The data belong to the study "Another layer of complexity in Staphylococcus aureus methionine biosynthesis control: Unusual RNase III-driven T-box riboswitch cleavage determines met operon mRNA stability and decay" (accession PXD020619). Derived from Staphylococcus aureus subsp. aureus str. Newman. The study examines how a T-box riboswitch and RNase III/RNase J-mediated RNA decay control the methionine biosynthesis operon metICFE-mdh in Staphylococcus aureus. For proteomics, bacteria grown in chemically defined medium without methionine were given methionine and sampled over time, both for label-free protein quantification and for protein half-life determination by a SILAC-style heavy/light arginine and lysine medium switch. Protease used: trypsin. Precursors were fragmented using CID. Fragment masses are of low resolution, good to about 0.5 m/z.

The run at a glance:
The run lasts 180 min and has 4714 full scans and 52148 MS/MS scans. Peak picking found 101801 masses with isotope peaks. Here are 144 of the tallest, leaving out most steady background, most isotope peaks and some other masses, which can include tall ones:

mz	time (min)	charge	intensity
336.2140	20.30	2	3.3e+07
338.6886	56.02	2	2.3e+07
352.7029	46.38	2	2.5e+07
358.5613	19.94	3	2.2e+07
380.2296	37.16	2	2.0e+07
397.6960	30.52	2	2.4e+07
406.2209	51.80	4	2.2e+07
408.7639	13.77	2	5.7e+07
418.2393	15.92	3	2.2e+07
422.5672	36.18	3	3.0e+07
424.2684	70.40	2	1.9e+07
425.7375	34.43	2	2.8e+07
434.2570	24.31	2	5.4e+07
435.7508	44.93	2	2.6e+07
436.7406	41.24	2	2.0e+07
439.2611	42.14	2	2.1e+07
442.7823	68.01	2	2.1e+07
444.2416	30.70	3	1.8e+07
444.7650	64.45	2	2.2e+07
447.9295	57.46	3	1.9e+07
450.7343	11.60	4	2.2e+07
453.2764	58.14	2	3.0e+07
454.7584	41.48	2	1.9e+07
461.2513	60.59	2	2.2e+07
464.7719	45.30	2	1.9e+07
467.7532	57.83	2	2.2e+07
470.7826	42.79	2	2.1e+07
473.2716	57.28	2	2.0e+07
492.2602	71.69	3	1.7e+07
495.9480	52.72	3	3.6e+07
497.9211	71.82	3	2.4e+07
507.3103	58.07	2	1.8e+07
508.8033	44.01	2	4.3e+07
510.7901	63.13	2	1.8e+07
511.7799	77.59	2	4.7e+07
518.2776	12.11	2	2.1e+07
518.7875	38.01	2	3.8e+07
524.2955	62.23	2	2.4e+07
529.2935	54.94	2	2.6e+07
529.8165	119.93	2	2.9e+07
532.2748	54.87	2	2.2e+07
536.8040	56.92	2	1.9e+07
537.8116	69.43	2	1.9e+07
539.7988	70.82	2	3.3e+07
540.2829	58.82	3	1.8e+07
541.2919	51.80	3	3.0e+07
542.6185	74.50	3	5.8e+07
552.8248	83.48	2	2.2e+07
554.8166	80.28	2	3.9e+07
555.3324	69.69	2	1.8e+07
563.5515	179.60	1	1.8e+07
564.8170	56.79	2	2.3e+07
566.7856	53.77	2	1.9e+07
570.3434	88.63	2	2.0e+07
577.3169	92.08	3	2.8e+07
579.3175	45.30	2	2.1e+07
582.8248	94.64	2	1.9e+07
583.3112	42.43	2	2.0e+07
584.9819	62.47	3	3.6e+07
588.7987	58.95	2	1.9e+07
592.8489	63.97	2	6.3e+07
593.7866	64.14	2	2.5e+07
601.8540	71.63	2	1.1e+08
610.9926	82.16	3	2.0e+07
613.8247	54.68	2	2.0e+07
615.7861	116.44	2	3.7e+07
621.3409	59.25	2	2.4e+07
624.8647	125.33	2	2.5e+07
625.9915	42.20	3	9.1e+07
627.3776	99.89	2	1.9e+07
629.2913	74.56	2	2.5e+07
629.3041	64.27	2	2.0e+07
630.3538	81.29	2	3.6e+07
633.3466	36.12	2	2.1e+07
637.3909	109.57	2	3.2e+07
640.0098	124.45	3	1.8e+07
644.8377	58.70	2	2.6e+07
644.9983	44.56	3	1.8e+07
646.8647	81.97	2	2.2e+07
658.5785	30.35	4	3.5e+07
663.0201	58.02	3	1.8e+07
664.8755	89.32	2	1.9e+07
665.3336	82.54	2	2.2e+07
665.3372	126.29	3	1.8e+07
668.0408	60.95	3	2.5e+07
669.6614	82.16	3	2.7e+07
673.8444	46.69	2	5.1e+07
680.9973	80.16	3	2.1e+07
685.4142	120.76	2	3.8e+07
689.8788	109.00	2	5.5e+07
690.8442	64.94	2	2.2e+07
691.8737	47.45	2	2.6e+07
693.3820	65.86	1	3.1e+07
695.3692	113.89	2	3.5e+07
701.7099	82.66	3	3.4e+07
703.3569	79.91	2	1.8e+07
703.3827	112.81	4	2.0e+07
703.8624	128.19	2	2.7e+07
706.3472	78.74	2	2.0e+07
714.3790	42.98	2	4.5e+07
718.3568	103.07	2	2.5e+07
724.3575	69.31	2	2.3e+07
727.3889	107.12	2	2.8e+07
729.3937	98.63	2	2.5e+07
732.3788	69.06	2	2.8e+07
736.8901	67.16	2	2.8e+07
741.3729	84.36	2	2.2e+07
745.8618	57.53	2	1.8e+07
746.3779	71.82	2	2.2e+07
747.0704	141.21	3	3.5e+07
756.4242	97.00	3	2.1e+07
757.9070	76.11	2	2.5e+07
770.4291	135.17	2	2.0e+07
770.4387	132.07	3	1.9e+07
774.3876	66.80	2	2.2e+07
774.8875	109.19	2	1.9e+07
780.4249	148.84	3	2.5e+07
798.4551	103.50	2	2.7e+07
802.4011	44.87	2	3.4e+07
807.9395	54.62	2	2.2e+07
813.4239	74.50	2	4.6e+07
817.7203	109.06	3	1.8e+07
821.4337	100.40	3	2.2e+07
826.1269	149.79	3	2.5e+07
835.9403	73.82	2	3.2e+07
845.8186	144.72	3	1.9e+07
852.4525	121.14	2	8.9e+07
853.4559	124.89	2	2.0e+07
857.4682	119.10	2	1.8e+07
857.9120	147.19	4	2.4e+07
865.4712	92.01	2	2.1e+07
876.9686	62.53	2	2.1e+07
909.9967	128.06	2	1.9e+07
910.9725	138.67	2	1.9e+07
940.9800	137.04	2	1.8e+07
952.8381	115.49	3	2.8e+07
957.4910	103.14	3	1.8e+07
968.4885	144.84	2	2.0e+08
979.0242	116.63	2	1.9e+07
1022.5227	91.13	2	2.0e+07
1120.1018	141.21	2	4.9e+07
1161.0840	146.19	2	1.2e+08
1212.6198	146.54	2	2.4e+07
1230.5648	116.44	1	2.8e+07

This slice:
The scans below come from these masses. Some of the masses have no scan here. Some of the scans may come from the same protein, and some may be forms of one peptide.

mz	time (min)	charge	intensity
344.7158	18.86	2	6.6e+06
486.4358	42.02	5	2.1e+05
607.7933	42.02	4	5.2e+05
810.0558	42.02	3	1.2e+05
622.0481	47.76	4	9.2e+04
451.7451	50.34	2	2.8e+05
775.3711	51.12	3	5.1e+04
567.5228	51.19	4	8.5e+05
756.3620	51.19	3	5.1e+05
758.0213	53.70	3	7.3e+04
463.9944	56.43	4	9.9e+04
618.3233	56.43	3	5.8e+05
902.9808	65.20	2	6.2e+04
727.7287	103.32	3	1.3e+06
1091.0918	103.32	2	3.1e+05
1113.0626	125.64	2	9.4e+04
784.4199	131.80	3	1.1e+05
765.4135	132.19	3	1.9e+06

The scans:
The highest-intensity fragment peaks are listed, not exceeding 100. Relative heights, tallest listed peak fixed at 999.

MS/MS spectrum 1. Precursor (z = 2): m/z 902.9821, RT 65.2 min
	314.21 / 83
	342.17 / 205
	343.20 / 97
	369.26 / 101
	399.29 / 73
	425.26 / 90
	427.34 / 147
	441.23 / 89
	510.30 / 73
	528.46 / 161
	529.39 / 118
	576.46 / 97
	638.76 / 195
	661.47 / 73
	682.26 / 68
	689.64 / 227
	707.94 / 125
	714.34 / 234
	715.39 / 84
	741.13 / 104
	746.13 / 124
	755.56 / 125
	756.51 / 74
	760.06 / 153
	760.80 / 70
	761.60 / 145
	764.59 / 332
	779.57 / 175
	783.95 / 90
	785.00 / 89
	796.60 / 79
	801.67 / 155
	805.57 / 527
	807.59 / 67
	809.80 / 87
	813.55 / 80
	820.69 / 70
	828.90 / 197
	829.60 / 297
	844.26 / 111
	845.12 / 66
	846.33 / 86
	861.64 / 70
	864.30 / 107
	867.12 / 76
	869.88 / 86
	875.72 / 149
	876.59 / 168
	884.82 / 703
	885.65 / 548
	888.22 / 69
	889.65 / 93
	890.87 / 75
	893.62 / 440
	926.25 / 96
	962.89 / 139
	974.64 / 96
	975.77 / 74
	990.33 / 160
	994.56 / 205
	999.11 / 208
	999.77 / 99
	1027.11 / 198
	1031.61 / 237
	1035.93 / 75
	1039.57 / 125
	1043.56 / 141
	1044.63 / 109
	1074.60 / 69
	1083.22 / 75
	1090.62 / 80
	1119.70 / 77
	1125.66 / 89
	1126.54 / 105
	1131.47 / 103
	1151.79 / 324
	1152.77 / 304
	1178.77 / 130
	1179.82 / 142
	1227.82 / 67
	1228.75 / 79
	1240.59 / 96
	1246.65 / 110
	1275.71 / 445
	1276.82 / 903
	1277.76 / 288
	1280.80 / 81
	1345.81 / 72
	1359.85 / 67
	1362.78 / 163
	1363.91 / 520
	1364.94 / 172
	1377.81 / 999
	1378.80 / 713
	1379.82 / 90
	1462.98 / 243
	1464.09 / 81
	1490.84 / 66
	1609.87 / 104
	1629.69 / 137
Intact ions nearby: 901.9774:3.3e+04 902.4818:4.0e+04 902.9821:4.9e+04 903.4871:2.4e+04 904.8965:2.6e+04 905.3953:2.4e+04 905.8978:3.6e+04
Sequence: GHFVSPGFVDVHVHLR isolated at M+2, 99%
Source protein: Dihydroorotase (pyrC, P65905)
Marked peaks: a3 314.21, b3 342.17, y3 425.26, b4 441.23, b5-H2O 510.30, b5 528.46, y5 661.47, b7 682.26, b8 829.60, y7 875.72, y8 974.64, y8+i 975.77, b10 1043.56, b10+i 1044.63, y10 1178.77, y11 1275.71, y12-NH3 1345.81, y12 1362.78

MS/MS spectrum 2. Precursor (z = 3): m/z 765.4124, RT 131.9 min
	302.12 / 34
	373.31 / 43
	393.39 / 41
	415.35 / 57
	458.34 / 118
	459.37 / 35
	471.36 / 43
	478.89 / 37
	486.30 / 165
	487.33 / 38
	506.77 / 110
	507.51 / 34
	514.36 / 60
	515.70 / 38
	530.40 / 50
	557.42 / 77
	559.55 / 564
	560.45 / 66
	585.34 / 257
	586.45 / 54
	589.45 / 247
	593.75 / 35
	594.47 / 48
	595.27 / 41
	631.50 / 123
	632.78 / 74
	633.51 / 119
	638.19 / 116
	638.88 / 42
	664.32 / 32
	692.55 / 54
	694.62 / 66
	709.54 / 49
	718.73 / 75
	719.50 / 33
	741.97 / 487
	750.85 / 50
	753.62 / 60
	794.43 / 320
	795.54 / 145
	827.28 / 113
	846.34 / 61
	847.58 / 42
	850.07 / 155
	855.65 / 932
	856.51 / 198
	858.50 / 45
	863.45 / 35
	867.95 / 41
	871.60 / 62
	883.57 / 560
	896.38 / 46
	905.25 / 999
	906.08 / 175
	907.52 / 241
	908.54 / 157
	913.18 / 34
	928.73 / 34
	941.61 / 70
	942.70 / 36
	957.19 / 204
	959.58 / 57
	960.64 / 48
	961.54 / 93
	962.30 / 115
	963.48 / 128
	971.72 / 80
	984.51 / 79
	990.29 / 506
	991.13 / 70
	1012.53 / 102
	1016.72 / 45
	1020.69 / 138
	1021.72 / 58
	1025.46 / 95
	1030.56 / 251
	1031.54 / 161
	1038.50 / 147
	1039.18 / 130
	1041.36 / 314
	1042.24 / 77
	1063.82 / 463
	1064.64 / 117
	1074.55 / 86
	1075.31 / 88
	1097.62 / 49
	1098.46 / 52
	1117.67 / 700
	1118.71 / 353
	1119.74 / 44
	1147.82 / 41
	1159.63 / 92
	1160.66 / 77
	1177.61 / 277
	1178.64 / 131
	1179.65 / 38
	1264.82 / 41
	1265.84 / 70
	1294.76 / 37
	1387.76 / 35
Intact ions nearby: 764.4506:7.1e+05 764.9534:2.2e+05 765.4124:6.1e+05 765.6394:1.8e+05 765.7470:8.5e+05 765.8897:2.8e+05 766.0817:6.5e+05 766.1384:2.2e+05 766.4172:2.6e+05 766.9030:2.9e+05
Sequence: APFGIVGSETAFPLLYTHFVK, 99%
Source protein: Dihydroorotase (pyrC, P65905)
Marked peaks: b4 373.31, y3 393.39, a5 458.34, b5 486.30, b5+i 487.33, b11-H2O²⁺ 506.77, y4 530.40, y9²⁺ 559.55, b6 585.34, b6+i 586.45, b12²⁺ 589.45, y5 631.50, y10²⁺ 632.78, b13²⁺ 638.19, y20³⁺ or b15-H2O²⁺ 741.97, y6 794.43, y6+i 795.54, y14²⁺ 827.28, y15²⁺ 855.65, b9 858.50, y16²⁺ 905.25, y7 907.52, y7+i 908.54, b10 959.58, y17²⁺ 961.54, y18²⁺ 990.29, b11-H2O 1012.53, y8 1020.69, y8+i 1021.72, b19²⁺ 1025.46, b11 1030.56, b11+i 1031.54, y19²⁺ 1063.82, b20²⁺ 1074.55, y9 1117.67, y9+i 1118.71, b12-H2O 1159.63, b12-H2O+i 1160.66, b12 1177.61, b12+i 1178.64, y10 1264.82, b14 1387.76

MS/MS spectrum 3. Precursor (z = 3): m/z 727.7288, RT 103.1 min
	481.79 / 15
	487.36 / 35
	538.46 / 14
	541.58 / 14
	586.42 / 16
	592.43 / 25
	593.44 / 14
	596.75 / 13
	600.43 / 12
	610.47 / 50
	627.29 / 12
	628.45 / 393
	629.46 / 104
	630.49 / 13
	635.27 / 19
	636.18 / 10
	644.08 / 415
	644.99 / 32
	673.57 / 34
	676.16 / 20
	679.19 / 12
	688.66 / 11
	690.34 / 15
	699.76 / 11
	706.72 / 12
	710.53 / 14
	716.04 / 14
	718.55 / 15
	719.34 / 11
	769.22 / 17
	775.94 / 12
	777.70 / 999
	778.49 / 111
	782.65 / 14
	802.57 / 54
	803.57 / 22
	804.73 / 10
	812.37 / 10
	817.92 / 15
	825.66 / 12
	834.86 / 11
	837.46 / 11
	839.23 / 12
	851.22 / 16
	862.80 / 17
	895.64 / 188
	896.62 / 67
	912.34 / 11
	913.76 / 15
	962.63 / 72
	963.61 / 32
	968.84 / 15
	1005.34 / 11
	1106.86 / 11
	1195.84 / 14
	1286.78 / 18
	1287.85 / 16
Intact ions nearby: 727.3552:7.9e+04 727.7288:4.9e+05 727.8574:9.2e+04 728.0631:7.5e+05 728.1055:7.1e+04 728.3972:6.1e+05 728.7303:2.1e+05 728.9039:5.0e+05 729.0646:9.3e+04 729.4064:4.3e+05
Sequence: SKELGIPGIPNIC(cam)ESVQIAR, 99%
Source protein: Dihydroorotase (pyrC, P65905)
Marked peaks: y4 487.36, b6 628.45, b6+i 629.46, y11²⁺ 644.08, y6 673.57, y14²⁺ 777.70, y7 802.57, y7+i 803.57, b9 895.64, b9+i 896.62, y8 962.63, y8+i 963.61

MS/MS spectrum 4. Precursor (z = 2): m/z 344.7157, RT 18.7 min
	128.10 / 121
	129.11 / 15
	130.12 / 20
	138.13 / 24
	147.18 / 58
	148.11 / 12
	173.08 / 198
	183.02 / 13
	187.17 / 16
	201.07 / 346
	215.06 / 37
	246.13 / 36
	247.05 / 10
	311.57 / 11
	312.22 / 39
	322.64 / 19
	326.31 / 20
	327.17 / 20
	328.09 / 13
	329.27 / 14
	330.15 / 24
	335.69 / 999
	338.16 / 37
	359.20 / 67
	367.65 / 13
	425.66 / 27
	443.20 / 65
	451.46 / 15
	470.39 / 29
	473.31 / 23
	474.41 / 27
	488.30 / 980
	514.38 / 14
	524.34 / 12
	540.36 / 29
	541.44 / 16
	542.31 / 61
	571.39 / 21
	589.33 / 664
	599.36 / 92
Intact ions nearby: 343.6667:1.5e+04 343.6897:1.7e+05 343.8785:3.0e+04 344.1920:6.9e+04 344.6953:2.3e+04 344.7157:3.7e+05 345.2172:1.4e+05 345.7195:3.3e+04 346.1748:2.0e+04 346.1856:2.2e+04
Sequence: unidentified

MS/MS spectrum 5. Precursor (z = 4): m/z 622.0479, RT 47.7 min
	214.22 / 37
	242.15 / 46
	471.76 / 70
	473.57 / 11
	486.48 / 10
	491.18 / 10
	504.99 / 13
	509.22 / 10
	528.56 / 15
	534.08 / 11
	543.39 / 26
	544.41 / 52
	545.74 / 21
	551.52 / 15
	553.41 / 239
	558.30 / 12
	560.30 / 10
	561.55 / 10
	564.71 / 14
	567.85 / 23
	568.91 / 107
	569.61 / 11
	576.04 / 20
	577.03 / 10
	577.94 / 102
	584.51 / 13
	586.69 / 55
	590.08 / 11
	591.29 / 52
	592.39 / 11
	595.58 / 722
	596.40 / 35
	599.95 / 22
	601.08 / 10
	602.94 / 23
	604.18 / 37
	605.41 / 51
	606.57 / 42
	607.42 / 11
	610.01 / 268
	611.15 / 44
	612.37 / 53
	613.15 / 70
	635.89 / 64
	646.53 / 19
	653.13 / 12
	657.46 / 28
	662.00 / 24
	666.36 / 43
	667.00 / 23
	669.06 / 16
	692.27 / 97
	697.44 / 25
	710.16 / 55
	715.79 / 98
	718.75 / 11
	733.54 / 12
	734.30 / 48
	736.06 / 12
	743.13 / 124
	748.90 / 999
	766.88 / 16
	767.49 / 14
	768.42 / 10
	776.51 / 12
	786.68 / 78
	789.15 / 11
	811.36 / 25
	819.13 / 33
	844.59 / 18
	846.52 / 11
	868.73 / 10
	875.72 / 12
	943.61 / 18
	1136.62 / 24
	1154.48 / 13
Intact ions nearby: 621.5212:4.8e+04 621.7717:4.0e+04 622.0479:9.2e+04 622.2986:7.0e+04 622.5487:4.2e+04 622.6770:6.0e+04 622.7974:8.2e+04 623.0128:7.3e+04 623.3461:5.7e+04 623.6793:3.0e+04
Sequence: (cam)-AIVAHC(cam)EDNSLIYGGAMHEGKR, 65% / AIVAH(cam)C(cam)EDNSLIYGGAMHEGKR, 10%
The peaks do not settle the modification site.
Source protein: Dihydroorotase (pyrC, P65905), if the peptide is right
Marked peaks, taking the likeliest candidate: a2 214.22, b2 242.15, y9²⁺ 471.76, y10²⁺ 553.41, b10-H2O²⁺ 568.91, b10²⁺ 577.94, y11²⁺ 610.01, y18³⁺ or b6-NH3 692.27, y19³⁺ 715.79, y20-NH3³⁺ or y20-H2O³⁺ 743.13, y20³⁺ 748.90, y7-NH3 811.36, b10-H2O 1136.62

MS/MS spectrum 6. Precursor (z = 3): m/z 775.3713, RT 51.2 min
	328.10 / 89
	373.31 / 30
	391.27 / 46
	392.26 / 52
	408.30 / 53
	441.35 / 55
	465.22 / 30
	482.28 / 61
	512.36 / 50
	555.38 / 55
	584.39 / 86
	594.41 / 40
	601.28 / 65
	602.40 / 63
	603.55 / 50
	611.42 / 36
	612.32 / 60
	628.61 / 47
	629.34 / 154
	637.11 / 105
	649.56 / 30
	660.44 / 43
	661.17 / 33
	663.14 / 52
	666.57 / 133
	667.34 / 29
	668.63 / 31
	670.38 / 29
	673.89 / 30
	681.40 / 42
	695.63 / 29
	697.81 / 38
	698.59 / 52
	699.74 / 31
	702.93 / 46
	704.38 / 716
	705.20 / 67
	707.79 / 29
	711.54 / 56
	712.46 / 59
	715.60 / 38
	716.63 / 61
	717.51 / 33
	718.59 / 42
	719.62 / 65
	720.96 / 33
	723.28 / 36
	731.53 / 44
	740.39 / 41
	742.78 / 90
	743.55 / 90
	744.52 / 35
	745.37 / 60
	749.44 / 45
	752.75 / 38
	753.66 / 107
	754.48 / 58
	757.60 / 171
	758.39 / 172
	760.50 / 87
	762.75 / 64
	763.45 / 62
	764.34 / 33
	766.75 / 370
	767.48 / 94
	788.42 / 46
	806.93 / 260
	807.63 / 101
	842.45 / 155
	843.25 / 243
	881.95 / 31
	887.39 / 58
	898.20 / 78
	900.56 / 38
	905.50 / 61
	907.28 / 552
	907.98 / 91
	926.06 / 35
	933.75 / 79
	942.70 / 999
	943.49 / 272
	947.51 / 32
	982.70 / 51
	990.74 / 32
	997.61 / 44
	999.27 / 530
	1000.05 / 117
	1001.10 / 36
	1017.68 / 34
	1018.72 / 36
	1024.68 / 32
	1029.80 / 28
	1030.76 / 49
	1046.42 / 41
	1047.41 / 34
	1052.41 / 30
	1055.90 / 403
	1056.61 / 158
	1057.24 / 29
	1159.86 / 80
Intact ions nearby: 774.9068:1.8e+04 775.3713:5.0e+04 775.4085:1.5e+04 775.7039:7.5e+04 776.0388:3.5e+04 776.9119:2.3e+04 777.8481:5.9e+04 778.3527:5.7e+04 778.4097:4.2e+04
Sequence: DVLLAEAAGC(cam)HYHVC(cam)H(cam)VSTK, 60% / DVLLAEAAGC(cam)HYHVC(cam)HVSTK(cam), 5%
The peaks do not settle the modification site.
Source protein: Dihydroorotase (pyrC, P65905), if the peptide is right
Marked peaks, taking the likeliest candidate: b3 328.10, b4 441.35, b5 512.36, y17³⁺ 666.57, y18³⁺ 704.38, b7 712.46, y11²⁺ 742.78, y6 788.42, y13²⁺ 806.93, y14²⁺ 842.45, y7 887.39, y15²⁺ 907.28, y16²⁺ 942.70, y17²⁺ 999.27, y18²⁺ 1055.90

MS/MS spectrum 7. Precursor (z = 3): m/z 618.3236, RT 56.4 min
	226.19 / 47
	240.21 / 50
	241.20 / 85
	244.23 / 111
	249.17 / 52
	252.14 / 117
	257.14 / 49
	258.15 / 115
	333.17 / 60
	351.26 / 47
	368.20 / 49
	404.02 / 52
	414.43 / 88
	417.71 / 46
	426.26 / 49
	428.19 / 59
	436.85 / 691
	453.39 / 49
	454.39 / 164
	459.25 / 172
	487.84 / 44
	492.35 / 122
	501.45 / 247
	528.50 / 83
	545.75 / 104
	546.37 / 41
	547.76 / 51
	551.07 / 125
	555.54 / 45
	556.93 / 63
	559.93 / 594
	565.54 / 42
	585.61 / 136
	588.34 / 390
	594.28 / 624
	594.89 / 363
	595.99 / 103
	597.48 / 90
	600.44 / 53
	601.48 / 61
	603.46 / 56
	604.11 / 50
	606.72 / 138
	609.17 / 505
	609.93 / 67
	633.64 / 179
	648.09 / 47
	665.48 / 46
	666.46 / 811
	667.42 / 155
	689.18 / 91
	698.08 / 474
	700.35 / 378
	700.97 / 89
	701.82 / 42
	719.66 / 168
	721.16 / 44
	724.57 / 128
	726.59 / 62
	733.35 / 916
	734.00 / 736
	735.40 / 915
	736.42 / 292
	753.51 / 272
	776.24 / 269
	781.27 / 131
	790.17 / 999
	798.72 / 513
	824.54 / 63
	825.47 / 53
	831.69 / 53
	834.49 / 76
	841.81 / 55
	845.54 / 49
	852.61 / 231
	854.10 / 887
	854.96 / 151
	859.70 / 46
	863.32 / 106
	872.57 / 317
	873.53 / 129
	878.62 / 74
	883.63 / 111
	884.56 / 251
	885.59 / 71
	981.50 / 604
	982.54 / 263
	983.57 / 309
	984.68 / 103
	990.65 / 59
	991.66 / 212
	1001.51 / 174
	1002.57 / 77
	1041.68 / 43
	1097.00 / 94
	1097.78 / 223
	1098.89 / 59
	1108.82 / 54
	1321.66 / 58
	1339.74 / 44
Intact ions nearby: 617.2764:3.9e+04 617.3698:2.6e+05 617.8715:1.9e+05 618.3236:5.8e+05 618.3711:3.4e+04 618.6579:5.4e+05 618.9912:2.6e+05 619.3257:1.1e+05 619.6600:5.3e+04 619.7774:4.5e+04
Sequence: TRPVPDSVEHFEALQK, 99%
Source protein: Dihydroorotase (pyrC, P65905)
Marked peaks: b2-H2O 240.21, b2-NH3 241.20, b2 258.15, y7²⁺ 436.85, b4 454.39, y4 459.25, y8-H2O²⁺ 492.35, y8²⁺ 501.45, y9²⁺ or b10-H2O²⁺ 551.07, b10²⁺ 559.93, y10-H2O²⁺ 585.61, y5 588.34, y10²⁺ 594.28, b11²⁺ 633.64, b6 666.46, b6+i 667.42, b12-H2O²⁺ 689.18, b12²⁺ 698.08, y12²⁺ 700.35, b13-H2O²⁺ 724.57, b13²⁺ 733.35, y6 735.40, y6+i 736.42, b7 753.51, b14-H2O²⁺ 781.27, b14²⁺ 790.17, y14²⁺ 798.72, b8-H2O 834.49, b8 852.61, b15²⁺ 854.10, y7 872.57, y7+i 873.53, b9 981.50, b9+i 982.54, y8 1001.51, y8+i 1002.57

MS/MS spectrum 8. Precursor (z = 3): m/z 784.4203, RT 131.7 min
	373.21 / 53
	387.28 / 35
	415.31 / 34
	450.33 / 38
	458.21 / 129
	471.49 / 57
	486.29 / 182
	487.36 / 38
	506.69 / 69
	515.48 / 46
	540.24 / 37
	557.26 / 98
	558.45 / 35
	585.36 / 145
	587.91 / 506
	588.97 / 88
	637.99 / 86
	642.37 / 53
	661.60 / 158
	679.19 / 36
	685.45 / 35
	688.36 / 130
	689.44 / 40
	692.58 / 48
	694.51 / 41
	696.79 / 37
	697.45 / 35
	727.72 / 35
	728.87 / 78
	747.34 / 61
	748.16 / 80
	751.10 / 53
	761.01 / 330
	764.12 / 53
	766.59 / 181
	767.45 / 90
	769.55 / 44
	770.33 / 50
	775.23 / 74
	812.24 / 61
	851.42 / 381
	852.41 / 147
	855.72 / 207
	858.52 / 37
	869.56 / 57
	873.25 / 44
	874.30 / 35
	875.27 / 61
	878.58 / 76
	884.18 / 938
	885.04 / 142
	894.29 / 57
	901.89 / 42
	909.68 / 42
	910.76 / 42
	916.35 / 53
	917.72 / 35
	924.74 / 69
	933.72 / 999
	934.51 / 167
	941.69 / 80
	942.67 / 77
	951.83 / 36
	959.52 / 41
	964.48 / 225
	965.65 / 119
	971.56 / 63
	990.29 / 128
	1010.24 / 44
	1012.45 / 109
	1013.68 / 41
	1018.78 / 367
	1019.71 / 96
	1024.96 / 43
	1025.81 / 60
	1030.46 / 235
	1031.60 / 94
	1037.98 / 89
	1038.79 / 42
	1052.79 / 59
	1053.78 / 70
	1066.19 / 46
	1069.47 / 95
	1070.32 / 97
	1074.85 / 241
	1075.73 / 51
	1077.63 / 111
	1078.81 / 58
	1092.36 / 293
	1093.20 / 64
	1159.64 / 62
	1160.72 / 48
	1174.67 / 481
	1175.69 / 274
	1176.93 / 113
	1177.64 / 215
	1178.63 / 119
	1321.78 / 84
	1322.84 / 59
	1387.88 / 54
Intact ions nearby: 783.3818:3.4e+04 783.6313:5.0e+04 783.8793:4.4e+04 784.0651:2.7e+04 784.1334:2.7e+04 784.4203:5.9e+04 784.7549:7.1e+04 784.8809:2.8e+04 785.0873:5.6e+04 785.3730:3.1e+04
Sequence: none found

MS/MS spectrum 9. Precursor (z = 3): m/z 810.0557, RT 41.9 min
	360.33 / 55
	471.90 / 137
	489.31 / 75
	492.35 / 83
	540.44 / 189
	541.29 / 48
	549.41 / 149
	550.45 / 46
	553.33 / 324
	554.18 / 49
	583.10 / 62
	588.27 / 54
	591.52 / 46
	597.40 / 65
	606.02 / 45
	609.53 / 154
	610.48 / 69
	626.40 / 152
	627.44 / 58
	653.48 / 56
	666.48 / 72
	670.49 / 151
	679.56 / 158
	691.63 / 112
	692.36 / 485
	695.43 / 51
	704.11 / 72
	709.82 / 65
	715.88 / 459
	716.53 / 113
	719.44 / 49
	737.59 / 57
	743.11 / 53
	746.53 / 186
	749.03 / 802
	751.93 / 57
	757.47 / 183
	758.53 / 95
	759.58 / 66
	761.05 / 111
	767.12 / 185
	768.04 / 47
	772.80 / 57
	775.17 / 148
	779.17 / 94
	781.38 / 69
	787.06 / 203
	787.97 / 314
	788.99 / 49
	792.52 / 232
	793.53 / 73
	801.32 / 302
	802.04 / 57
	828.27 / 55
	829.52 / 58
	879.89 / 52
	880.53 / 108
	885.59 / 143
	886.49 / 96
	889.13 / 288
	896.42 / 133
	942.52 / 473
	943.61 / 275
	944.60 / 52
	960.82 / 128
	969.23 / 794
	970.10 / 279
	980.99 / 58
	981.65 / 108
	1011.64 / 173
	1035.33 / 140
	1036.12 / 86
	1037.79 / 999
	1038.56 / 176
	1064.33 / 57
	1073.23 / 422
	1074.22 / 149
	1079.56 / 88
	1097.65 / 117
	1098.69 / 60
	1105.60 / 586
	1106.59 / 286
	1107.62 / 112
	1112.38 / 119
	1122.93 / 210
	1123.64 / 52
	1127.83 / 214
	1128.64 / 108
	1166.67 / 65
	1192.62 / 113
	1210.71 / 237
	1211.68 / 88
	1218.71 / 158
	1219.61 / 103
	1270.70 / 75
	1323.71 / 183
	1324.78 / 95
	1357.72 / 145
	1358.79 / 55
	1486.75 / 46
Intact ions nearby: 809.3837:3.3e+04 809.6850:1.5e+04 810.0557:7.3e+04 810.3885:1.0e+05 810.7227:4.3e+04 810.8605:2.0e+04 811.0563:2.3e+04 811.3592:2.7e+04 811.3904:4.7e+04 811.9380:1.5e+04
Sequence: AIVAHC(cam)EDNSLIYGGAMHEGKR, 99%
Source protein: Dihydroorotase (pyrC, P65905)
Marked peaks: y3 360.33, y9²⁺ 471.90, y4 489.31, b5 492.35, b10²⁺ 549.41, y10²⁺ 553.33, b11²⁺ 606.02, y5 626.40, y5+i 627.44, b12-H2O²⁺ 653.48, y12²⁺ 666.48, y18³⁺ 692.36, y19³⁺ 715.88, y20³⁺ 749.03, y6 757.47, y6+i 758.53, y14²⁺ 767.12, b7 781.38, b15²⁺ 801.32, y8 885.59, y8+i 886.49, y16²⁺ 889.13, b8 896.42, y9 942.52, y9+i 943.61, y17²⁺ 969.23, b19²⁺ 1035.33, y18²⁺ 1037.79, y19²⁺ 1073.23, b10-H2O 1079.56, b10 1097.65, b10+i 1098.69, y10 1105.60, y10+i 1106.59, y20²⁺ 1122.93, b21²⁺ 1127.83, b11-H2O 1192.62, b11 1210.71, b11+i 1211.68, y11 1218.71, y11+i 1219.61, b12 1323.71, b12+i 1324.78, b13 1486.75

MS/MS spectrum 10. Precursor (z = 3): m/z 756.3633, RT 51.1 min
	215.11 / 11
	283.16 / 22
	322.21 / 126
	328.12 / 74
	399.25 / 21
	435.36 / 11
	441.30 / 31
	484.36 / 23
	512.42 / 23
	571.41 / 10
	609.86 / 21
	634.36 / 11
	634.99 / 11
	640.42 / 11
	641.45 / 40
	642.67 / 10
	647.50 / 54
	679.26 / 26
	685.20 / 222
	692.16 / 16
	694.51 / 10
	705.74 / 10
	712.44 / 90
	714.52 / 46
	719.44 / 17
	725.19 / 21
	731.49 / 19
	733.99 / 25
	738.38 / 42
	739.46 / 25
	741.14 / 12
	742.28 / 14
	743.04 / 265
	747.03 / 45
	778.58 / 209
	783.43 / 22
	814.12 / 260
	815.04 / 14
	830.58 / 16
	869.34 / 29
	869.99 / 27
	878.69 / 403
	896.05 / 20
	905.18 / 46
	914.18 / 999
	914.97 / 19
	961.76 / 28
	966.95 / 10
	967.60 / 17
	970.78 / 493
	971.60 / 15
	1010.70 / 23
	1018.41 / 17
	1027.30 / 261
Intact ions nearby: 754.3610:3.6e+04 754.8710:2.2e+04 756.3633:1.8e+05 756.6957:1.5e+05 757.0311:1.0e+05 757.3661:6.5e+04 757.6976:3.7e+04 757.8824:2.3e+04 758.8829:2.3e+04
Sequence: DVLLAEAAGC(cam)HYHVC(cam)HVSTK, 99%
Source protein: Dihydroorotase (pyrC, P65905)
Marked peaks: b3 328.12, b4 441.30, b5 512.42, y16³⁺ 609.86, b6 641.45, y17³⁺ 647.50, y18³⁺ 685.20, b7 712.44, y12-H2O²⁺ 733.99, y12²⁺ 743.04, y13²⁺ 778.58, b8 783.43, y14²⁺ 814.12, y15²⁺ 878.69, y16²⁺ 914.18, y17²⁺ 970.78, b18²⁺ 1010.70, y18²⁺ 1027.30

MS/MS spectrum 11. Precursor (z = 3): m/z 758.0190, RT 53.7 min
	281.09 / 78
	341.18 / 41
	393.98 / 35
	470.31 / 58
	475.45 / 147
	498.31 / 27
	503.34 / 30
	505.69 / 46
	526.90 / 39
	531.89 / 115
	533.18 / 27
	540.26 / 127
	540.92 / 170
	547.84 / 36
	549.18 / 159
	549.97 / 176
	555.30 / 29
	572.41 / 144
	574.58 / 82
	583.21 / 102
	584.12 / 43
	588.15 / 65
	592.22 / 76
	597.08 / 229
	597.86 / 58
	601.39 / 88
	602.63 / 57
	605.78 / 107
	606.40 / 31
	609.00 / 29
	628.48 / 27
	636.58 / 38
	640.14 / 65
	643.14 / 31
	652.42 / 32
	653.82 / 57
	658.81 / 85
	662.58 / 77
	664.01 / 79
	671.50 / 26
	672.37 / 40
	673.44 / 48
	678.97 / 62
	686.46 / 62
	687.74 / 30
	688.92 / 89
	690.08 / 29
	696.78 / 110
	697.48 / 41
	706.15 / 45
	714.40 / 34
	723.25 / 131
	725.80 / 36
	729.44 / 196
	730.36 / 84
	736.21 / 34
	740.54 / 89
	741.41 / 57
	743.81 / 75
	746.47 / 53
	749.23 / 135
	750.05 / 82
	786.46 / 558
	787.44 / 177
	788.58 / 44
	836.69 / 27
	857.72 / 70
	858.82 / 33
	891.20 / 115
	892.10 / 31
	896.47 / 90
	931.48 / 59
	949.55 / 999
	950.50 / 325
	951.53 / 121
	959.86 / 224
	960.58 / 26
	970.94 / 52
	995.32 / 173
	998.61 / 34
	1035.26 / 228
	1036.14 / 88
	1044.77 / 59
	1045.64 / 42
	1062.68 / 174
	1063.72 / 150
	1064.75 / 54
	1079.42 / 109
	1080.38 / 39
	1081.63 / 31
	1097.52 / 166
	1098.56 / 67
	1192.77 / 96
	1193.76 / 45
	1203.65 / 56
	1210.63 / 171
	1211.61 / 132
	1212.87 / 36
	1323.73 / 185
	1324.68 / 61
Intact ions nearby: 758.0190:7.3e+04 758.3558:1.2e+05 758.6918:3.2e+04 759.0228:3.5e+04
Against scan 9, this peptide measures about 156.11 Da lighter. Recurring here: that scan's b8, b10, b11, b11²⁺, b12 and b19²⁺. Moved by the same mass: scan 9's y5 to 470.31 (y4 here), y6 to 601.39 (y5 here), y8 to 729.44 (y7 here), y9 to 786.46 (y8 here), y10 to 949.55 (y9 here).
Sequence: AIVAHC(cam)EDNSLIYGGAMHEGK, 99%
Source protein: Dihydroorotase (pyrC, P65905)
Marked peaks: y4 470.31, y9²⁺ 475.45, y10²⁺ 531.89, b11-H2O²⁺ 597.08, y5 601.39, b11²⁺ 605.78, b6 652.42, b12²⁺ 662.58, y6 672.37, y13²⁺ 688.92, y19³⁺ 696.78, y7 729.44, y7+i 730.36, y14²⁺ 746.47, y8 786.46, y8+i 787.44, y16²⁺ 891.20, b8 896.47, y9-H2O 931.48, y9 949.55, y9+i 950.50, y17²⁺ 959.86, y18²⁺ 995.32, b19²⁺ 1035.26, y10 1062.68, b10 1097.52, b10+i 1098.56, b11 1210.63, b11+i 1211.61, b12 1323.73, b12+i 1324.68

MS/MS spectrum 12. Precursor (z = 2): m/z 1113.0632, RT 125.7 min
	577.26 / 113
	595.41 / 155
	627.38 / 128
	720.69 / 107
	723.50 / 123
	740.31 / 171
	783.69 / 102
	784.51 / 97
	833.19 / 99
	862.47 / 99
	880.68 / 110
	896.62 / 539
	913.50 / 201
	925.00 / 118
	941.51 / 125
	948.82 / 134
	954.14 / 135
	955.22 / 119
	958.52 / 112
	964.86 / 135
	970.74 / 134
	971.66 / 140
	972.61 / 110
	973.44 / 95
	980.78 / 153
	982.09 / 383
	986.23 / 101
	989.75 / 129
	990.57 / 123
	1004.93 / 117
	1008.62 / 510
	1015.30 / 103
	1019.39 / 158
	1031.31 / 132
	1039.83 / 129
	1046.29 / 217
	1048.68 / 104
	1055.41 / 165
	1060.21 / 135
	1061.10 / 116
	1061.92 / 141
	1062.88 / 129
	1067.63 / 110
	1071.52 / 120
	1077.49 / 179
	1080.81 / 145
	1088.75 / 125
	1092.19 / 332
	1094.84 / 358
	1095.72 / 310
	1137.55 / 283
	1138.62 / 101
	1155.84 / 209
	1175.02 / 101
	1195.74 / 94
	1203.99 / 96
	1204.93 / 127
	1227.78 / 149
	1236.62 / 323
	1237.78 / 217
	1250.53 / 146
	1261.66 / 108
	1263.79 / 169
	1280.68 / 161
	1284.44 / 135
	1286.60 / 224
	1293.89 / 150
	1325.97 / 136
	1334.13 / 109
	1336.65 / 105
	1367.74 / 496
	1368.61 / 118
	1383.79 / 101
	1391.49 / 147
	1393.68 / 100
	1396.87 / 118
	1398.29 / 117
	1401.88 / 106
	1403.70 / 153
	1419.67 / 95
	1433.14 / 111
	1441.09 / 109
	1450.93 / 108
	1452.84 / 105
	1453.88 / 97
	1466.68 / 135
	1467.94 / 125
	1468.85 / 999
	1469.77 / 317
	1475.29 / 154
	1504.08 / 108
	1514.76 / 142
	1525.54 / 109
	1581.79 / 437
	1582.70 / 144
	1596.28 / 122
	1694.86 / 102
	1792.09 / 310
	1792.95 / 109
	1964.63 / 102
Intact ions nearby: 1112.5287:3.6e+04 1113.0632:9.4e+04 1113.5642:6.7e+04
Sequence: VYGNPILTMVEGEVKFEGDK, 99%
Source protein: Dihydroorotase (pyrC, P65905)
Marked peaks: y5 595.41, b6-NH3 627.38, y6 723.50, y16²⁺ 896.62, b9-H2O 971.66, y18²⁺ 982.09, b9 989.75, y9 1008.62, b10 1088.75, y10 1137.55, y10+i 1138.62, y11 1236.62, y11+i 1237.78, y12 1367.74, y12+i 1368.61, b13 1403.70, y13 1468.85, y13+i 1469.77, y14 1581.79, y14+i 1582.70, y15 1694.86, y16 1792.09, y16+i 1792.95

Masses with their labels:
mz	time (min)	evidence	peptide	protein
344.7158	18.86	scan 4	not assigned	-
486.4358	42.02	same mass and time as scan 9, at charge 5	AIVAHC(cam)EDNSLIYGGAMHEGKR	pyrC
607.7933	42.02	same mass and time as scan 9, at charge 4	AIVAHC(cam)EDNSLIYGGAMHEGKR	pyrC
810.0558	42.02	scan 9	AIVAHC(cam)EDNSLIYGGAMHEGKR	pyrC
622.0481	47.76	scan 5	(cam)-AIVAHC(cam)EDNSLIYGGAMHEGKR (uncertain)	pyrC, if the peptide is right
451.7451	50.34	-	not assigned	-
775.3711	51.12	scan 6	DVLLAEAAGC(cam)HYHVC(cam)H(cam)VSTK (uncertain)	pyrC, if the peptide is right
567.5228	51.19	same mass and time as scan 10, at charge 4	DVLLAEAAGC(cam)HYHVC(cam)HVSTK	pyrC
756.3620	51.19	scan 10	DVLLAEAAGC(cam)HYHVC(cam)HVSTK	pyrC
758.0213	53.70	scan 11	AIVAHC(cam)EDNSLIYGGAMHEGK	pyrC
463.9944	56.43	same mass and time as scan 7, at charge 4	TRPVPDSVEHFEALQK	pyrC
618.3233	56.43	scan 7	TRPVPDSVEHFEALQK	pyrC
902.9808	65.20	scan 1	GHFVSPGFVDVHVHLR isolated at M+2	pyrC
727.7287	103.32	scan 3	SKELGIPGIPNIC(cam)ESVQIAR	pyrC
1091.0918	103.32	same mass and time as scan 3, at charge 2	SKELGIPGIPNIC(cam)ESVQIAR	pyrC
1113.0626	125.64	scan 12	VYGNPILTMVEGEVKFEGDK	pyrC
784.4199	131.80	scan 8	not assigned	-
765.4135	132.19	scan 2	APFGIVGSETAFPLLYTHFVK	pyrC

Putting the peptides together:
- Scans 1, 2, 3, 7, 9, 10, 11 and 12: 8 peptides of Dihydroorotase (pyrC, P65905). These scans cover residues 47-62, 93-108, 173-234, 319-339 and 405-424 of its 424 residues. Scans 5 and 6 may belong here too.